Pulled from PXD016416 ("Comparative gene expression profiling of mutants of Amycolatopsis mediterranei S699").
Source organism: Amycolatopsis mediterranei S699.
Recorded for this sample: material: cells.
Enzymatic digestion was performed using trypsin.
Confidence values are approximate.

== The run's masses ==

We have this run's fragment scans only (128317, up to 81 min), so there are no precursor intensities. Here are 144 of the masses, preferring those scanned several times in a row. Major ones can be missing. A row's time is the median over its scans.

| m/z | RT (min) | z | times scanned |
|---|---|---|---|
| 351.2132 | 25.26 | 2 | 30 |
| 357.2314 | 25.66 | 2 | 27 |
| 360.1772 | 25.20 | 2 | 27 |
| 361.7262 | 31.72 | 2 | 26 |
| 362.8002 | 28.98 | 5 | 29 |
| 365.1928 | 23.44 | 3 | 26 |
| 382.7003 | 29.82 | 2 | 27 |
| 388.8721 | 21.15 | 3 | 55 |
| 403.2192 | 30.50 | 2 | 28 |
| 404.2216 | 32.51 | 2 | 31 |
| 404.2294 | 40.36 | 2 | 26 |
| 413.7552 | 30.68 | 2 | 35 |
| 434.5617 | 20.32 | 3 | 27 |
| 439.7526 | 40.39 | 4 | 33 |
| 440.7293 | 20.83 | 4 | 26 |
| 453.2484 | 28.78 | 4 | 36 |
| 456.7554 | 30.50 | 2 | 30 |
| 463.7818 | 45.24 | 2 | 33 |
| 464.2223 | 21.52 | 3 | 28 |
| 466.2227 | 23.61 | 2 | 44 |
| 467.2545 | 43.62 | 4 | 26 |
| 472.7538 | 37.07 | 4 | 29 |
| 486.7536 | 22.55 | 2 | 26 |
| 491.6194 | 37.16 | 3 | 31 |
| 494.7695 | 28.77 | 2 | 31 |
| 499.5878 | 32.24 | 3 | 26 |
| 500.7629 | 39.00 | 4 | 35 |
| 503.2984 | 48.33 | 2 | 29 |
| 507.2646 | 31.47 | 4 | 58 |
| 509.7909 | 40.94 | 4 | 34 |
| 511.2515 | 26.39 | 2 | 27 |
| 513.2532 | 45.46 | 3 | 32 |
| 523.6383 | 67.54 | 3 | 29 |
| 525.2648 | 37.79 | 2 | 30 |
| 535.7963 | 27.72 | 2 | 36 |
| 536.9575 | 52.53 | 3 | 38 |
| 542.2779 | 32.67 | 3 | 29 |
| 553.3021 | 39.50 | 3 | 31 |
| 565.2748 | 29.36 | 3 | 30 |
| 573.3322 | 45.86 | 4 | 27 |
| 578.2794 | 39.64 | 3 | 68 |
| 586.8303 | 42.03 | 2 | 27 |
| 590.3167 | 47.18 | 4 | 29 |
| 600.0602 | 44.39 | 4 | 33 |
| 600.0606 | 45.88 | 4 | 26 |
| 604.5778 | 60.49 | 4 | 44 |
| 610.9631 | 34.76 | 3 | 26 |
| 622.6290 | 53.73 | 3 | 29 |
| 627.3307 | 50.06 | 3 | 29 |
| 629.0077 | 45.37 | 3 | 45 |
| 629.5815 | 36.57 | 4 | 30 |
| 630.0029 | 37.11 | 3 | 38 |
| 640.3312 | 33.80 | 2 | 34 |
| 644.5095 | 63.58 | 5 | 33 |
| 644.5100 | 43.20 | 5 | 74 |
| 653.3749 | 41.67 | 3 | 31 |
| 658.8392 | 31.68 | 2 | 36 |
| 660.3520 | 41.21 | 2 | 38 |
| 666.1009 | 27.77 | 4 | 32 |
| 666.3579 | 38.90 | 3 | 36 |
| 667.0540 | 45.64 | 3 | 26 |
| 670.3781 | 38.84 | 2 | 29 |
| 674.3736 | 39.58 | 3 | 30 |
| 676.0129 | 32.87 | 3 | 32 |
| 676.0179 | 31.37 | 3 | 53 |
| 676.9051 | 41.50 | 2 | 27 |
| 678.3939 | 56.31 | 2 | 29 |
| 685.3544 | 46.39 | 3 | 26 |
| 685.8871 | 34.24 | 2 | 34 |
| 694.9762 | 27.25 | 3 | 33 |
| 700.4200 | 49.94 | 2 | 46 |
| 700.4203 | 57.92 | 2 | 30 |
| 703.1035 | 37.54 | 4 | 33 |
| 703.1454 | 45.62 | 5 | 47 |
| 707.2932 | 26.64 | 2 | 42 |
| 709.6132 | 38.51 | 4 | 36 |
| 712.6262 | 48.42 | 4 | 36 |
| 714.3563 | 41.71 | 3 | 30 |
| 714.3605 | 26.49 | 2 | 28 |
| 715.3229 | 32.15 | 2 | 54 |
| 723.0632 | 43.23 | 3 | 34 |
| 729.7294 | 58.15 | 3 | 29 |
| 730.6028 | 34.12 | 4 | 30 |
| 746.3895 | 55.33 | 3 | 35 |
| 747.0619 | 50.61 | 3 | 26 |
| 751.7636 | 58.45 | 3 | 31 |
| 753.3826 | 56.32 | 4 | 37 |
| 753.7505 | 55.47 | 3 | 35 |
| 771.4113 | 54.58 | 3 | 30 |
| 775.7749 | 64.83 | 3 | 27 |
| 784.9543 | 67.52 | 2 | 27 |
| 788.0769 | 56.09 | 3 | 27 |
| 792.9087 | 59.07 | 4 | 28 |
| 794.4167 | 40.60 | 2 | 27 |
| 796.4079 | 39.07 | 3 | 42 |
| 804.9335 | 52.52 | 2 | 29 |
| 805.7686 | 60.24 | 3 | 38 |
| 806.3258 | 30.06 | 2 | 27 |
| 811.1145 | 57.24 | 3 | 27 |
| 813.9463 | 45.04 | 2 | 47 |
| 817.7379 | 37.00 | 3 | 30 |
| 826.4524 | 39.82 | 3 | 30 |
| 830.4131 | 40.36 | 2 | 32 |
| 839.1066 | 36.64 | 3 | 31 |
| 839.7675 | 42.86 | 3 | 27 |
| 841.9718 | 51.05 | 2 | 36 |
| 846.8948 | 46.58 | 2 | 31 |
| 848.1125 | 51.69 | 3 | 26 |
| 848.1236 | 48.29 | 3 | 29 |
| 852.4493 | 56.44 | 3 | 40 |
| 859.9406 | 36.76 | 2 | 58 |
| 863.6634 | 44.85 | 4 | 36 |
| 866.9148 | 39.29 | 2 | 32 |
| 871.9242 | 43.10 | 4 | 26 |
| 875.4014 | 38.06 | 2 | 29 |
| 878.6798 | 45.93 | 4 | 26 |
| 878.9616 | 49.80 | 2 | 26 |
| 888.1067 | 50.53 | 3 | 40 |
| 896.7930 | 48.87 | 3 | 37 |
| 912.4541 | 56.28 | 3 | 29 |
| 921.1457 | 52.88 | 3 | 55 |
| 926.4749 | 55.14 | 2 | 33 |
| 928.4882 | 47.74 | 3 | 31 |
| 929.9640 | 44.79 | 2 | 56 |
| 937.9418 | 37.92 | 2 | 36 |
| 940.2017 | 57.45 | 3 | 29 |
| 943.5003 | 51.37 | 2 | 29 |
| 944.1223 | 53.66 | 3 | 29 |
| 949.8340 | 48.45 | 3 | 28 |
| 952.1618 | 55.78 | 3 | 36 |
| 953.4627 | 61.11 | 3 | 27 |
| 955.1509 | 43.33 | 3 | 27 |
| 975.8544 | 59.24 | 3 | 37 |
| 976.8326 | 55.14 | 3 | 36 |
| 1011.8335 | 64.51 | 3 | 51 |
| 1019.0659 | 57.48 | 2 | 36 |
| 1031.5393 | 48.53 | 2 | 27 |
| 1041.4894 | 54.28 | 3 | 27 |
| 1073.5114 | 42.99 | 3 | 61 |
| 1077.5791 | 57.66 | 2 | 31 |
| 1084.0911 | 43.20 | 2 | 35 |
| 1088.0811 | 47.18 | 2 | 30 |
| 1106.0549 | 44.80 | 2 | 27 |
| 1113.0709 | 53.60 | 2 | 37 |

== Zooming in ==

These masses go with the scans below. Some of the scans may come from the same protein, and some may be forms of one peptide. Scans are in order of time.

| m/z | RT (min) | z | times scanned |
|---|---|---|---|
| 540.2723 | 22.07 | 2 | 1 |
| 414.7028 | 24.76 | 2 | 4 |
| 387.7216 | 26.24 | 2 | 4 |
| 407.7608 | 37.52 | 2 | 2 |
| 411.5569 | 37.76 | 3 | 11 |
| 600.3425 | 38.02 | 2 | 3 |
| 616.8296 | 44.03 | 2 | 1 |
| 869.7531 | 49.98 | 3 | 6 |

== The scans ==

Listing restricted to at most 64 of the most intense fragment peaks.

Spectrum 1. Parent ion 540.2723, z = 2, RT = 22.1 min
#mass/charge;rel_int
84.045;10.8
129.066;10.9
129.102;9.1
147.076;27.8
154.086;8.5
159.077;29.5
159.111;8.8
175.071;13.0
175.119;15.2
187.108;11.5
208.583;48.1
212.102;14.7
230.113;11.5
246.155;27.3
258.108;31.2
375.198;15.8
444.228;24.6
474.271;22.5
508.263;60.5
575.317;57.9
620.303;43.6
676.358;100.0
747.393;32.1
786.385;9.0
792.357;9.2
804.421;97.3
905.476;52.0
Ions assigned: y1 +R at 175.12; y2 +A at 246.16; y3 +E at 375.20; y4 +V at 474.27; y5 +T at 575.32; y6 +T at 676.36; y7 +A at 747.39; y8 +G at 804.42; y9 +T at 905.48; b2 +SS at 175.07; y9-H2O(2+) at 444.23; b3-H2O at 258.11; a2 at 147.08; int(GA) at 129.07; int(TG) at 159.08; int(TGA-H2O) at 212.10; int(TGA) at 230.11; immonium E-H2O at 84.05
What it could be: {"SSTGATTVEAR": "high"}

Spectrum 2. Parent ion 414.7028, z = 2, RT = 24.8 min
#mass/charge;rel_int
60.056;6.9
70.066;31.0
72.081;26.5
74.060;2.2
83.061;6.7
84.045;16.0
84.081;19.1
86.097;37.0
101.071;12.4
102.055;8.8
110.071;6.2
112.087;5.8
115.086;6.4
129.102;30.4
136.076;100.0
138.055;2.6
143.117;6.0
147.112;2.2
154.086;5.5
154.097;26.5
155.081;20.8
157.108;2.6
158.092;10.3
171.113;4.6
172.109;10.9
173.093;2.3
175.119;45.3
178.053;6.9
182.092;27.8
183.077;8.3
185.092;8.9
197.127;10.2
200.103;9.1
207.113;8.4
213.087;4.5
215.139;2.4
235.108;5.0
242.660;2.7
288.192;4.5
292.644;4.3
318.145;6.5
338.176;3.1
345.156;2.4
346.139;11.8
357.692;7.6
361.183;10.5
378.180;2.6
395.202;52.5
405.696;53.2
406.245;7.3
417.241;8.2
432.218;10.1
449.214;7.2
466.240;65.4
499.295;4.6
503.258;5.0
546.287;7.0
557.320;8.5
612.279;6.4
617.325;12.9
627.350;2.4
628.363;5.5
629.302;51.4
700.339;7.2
Ions assigned: y1 +R at 175.12; y3 +GY at 395.20; y4 +A at 466.24; y5 +Y at 629.30; y6 +A at 700.34; b2 +QA at 200.10; y1-H2O at 157.11; y1-NH3 at 158.09; y3-NH3 at 378.18; y4-NH3 at 449.21; y5-NH3 at 612.28; b2-H2O at 182.09; b2-NH3 at 183.08; b3-H2O at 345.16; b3-NH3 at 346.14; a1 at 101.07; a2 at 172.11; parent-H2O(2+) at 405.70; int(AY-CO) at 207.11; int(AY) at 235.11; immonium Q-NH3 at 84.05; immonium R-NH3 at 112.09; immonium Y at 136.08
What it could be: {"QAYAGYR": "high"}

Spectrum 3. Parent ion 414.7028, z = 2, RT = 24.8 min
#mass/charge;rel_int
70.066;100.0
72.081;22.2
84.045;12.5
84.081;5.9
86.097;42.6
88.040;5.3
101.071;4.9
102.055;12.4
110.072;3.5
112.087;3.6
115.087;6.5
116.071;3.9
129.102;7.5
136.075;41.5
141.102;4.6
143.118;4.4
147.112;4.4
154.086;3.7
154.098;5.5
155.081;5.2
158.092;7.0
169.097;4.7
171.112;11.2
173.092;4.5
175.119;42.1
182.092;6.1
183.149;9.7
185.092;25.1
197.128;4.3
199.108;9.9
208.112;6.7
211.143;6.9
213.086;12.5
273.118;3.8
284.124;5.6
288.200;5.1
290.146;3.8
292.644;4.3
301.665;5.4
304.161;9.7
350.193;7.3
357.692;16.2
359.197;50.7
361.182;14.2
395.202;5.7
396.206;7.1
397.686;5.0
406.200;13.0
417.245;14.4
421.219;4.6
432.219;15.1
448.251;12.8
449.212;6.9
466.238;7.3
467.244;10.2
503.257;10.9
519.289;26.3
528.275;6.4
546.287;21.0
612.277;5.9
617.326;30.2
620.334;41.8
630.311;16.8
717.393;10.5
Same precursor as scan 2 and at about the same time. Shared peaks include that scan's y1, y3 and y4.
Ions assigned: y1 +R at 175.12; y3 +GY at 395.20; y4 +A at 466.24; y1-NH3 at 158.09; y4-NH3 at 449.21; y5-NH3 at 612.28; b2-H2O at 182.09; a1 at 101.07; immonium Q-NH3 at 84.05; immonium R-NH3 at 112.09; immonium Y at 136.08
What it could be: {"QAYAGYR": "fairly high"}
Likely also present: DPAEIER [z=2] - b2 at 213.09; b3 at 284.12; y2 at 304.16; y3 at 417.25; y4 at 546.29; y5 at 617.33

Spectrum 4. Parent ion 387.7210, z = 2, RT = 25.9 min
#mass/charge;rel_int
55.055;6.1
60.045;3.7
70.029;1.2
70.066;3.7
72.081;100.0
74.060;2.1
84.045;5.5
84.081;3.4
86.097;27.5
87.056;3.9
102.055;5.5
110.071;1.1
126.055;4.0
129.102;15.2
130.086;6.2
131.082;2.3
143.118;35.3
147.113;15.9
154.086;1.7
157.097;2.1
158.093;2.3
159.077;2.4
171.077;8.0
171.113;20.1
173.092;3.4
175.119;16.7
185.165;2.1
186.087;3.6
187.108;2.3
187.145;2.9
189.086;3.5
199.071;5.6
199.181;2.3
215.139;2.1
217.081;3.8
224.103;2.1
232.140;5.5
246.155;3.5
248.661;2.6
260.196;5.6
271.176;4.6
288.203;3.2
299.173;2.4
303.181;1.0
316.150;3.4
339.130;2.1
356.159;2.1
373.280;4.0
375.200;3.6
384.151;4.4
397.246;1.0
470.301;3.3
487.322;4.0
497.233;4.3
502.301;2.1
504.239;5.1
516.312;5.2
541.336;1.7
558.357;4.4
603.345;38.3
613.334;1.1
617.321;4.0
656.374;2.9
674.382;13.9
Ions assigned: y1 +K at 147.11; y2 +I at 260.20; y3 +L at 373.28; y4 +N at 487.32; y5 +A at 558.36; b2 +ES at 217.08; y1-H2O at 129.10; y1-NH3 at 130.09; y4-NH3 at 470.30; y5-NH3 at 541.34; b2-H2O at 199.07; b4-H2O at 384.15; b5-H2O at 497.23; a1 at 102.06; a2 at 189.09; int(ANL) at 299.17; immonium S at 60.05; immonium E-H2O at 84.05; immonium K-NH3 at 84.08; immonium L/I at 86.10; immonium N at 87.06
What it could be: {"ESANLIK": "high"}

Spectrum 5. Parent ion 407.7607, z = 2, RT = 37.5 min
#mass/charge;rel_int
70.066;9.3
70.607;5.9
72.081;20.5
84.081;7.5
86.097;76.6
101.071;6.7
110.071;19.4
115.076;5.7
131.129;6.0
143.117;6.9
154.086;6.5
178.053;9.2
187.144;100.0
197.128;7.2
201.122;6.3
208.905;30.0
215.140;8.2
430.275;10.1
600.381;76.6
Ions assigned: y4 at 430.28; y6 +GL at 600.38; b2 +TI at 215.14; b2-H2O at 197.13; a2 at 187.14; immonium L/I at 86.10
What it could be: {"TIGLALAR": "medium"}

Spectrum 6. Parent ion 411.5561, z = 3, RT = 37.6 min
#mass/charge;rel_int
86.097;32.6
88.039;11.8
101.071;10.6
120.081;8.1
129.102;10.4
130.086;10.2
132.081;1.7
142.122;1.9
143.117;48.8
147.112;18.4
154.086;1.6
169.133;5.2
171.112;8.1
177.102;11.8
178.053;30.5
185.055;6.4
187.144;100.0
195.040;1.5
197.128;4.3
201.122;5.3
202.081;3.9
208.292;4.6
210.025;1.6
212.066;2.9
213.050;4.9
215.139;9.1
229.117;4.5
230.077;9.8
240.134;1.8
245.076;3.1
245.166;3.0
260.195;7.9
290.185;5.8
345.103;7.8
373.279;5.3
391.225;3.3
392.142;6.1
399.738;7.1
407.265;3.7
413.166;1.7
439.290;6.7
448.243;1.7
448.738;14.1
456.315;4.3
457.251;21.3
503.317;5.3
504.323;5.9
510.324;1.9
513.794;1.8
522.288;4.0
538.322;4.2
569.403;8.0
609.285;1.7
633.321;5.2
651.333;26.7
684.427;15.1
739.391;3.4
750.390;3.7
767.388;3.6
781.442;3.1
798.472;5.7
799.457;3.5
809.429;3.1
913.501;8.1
Ions assigned: y1 +K at 147.11; y4 +DSV at 448.24; b2 +SL at 201.12; y1-H2O at 129.10; y1-NH3 at 130.09; immonium L/I at 86.10; immonium D at 88.04
What it could be: {"SLLWTPSDSVK": "fairly high"}

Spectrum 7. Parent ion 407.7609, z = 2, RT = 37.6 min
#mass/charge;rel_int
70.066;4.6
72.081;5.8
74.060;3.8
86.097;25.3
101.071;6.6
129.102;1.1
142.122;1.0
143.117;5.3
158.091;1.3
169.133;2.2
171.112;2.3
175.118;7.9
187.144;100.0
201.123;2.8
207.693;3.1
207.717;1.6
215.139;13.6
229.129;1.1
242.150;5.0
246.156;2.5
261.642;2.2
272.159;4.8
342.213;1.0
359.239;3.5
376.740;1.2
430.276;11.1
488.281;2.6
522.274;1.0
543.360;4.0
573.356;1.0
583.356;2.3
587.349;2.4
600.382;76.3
Ions assigned: y1 +R at 175.12; y2 +A at 246.16; y3 +L at 359.24; y4 +A at 430.28; y5 +L at 543.36; y6 +G at 600.38; b2 +TI at 215.14; b3 +G at 272.16; y1-NH3 at 158.09; y2-NH3 at 229.13; y3-NH3 at 342.21; y6-NH3 at 583.36; a1 at 74.06; a2 at 187.14; int(IG-CO) at 143.12; int(IG) at 171.11; int(GLA) at 242.15; immonium L/I at 86.10
What it could be: {"TIGLALAR": "high"}

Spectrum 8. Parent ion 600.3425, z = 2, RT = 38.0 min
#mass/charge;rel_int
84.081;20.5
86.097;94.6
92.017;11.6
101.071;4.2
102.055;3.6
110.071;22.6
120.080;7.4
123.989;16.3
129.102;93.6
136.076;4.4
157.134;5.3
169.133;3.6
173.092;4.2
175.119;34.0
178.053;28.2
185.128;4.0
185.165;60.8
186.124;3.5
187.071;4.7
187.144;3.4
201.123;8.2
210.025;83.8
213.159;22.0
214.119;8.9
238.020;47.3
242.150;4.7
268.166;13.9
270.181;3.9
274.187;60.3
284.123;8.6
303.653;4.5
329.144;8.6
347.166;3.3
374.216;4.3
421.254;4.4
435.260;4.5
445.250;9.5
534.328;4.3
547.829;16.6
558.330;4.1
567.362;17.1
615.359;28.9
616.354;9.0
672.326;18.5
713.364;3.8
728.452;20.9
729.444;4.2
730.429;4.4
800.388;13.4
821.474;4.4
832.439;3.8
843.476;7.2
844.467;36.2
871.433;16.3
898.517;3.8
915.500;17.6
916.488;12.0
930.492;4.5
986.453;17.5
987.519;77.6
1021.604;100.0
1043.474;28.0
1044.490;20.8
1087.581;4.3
Ions assigned: y1 +R at 175.12; y4 +AGA at 374.22; y5 +A at 445.25; y6 +L at 558.33; y7 +G at 615.36; y8 +L at 728.45; y9 +D at 843.48; y10 +S at 930.49; y11 +G at 987.52; b2 +IV at 213.16; b3 +G at 270.18; a2 at 185.17; int(GLA) at 242.15; immonium L/I at 86.10
What it could be: {"IVGSDLGLAAGAR": "high"}

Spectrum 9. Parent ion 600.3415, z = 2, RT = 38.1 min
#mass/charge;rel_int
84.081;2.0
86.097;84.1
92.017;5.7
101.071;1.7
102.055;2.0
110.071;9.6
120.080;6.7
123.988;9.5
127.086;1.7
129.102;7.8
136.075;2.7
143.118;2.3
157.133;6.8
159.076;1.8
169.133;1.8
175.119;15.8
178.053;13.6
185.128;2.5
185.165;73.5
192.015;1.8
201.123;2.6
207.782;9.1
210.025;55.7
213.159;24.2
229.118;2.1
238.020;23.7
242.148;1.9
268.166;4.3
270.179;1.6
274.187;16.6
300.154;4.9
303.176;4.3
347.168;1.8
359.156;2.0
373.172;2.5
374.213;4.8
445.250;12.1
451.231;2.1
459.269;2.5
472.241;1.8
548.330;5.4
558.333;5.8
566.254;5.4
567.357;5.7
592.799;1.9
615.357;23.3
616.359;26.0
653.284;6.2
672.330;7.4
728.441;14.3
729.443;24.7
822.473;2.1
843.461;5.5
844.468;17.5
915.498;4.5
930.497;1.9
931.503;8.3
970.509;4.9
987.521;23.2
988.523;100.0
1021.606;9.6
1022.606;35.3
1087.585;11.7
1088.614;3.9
The same precursor as scan 8 and at about the same time. The peaks in common include that scan's y4, y5, y6, y7, y8, y9, y10 and y11.
Ions assigned: y1 +R at 175.12; y3 +GA at 303.18; y4 +A at 374.21; y5 +A at 445.25; y6 +L at 558.33; y7 +G at 615.36; y8 +L at 728.44; y9 +D at 843.46; y10 +S at 930.50; y11 +G at 987.52; b2 +IV at 213.16; b3 +G at 270.18; b5 +SD at 472.24; a2 at 185.17; int(GLA) at 242.15; int(VGSD) at 359.16; int(GSDL) at 373.17; immonium L/I at 86.10
What it could be: {"IVGSDLGLAAGAR": "high"}

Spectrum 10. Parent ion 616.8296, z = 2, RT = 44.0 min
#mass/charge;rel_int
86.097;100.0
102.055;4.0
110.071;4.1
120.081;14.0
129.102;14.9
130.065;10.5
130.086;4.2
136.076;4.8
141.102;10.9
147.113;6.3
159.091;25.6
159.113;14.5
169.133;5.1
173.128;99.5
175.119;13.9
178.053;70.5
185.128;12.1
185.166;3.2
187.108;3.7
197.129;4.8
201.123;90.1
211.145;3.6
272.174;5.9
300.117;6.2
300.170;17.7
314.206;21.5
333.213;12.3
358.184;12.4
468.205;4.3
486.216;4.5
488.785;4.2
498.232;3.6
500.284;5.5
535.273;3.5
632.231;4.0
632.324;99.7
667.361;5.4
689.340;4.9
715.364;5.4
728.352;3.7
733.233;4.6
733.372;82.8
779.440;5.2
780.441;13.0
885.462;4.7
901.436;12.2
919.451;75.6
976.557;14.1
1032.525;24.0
Ions assigned: y1 +K at 147.11; y3 +SV at 333.21; y5 +SD at 535.27; y6 +P at 632.32; y7 +T at 733.37; y8 +W at 919.45; y9 +L at 1032.53; b2 +SL at 201.12; b3 +L at 314.21; b4 +W at 500.28; y1-H2O at 129.10; y1-NH3 at 130.09; y7-H2O at 715.36; y7-H2O(2+) at 358.18; y8-H2O at 901.44; a2 at 173.13; int(SV-CO) at 159.11; int(SV) at 187.11; int(LW-CO) at 272.17; int(PSD) at 300.12; int(LW) at 300.17; int(PSDSV) at 486.22; immonium L/I at 86.10; immonium W at 159.09
What it could be: {"SLLWTPSDSVK": "high"}

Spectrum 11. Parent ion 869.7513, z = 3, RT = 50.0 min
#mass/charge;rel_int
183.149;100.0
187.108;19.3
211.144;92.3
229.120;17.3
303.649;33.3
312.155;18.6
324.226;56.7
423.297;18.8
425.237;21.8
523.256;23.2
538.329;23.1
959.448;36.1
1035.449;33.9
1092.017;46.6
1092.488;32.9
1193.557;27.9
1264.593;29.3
Ions assigned: y5 at 523.26; y9 at 959.45; y11 +AY at 1193.56; y12 +A at 1264.59; y19(2+) at 1035.45; y20(2+) +I at 1092.02; b3 +DVP at 312.16; b4 +I at 425.24; b5 +I at 538.33; a2 at 187.11; int(PII) at 324.23
What it could be: {"DVPIIVDNEANYAAYGEHLYGAGR": "fairly high"}

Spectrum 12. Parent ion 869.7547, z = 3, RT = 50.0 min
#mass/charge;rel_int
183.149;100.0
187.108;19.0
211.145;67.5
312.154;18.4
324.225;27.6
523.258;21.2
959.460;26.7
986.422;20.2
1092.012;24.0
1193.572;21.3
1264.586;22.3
Same precursor as scan 11 and at about the same time. Shared peaks include scan 11's b3, y5, y9, y11, y12 and y20(2+).
Ions assigned: y5 at 523.26; y9 at 959.46; y11 +AY at 1193.57; y12 +A at 1264.59; y20(2+) at 1092.01; b3 +DVP at 312.15; a2 at 187.11; int(PI-CO) at 183.15; int(PI) at 211.15; int(PII) at 324.23
What it could be: {"DVPIIVDNEANYAAYGEHLYGAGR": "fairly high"}

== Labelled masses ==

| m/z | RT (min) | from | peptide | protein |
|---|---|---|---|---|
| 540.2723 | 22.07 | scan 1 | SSTGATTVEAR | ROK family transcriptional regulator (A0A9R0UC07) |
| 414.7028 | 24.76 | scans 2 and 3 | QAYAGYR | ROK family transcriptional regulator (A0A9R0UC07) |
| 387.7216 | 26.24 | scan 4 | ESANLIK | ROK family transcriptional regulator (A0A9R0UC07) |
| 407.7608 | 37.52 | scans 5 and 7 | TIGLALAR | ROK family transcriptional regulator (A0A9R0UC07) |
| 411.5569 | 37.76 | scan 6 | SLLWTPSDSVK | ROK family transcriptional regulator (A0A9R0UC07) |
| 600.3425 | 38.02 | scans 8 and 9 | IVGSDLGLAAGAR | ROK family transcriptional regulator (A0A9R0UC07) |
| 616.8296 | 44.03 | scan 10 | SLLWTPSDSVK | ROK family transcriptional regulator (A0A9R0UC07) |
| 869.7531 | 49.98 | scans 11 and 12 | DVPIIVDNEANYAAYGEHLYGAGR | ROK family transcriptional regulator (A0A9R0UC07) |

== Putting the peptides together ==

- Scans 1, 2, 3, 4, 6, 7, 8, 9, 10, 11 and 12: 7 peptides of ROK family transcriptional regulator (RAM_35530, A0A9R0UC07). These scans cover residues 2-23, 132-138, 194-217, 287-293, 324-331 and 379-391 of its 406 residues. Scan 5 may belong here too.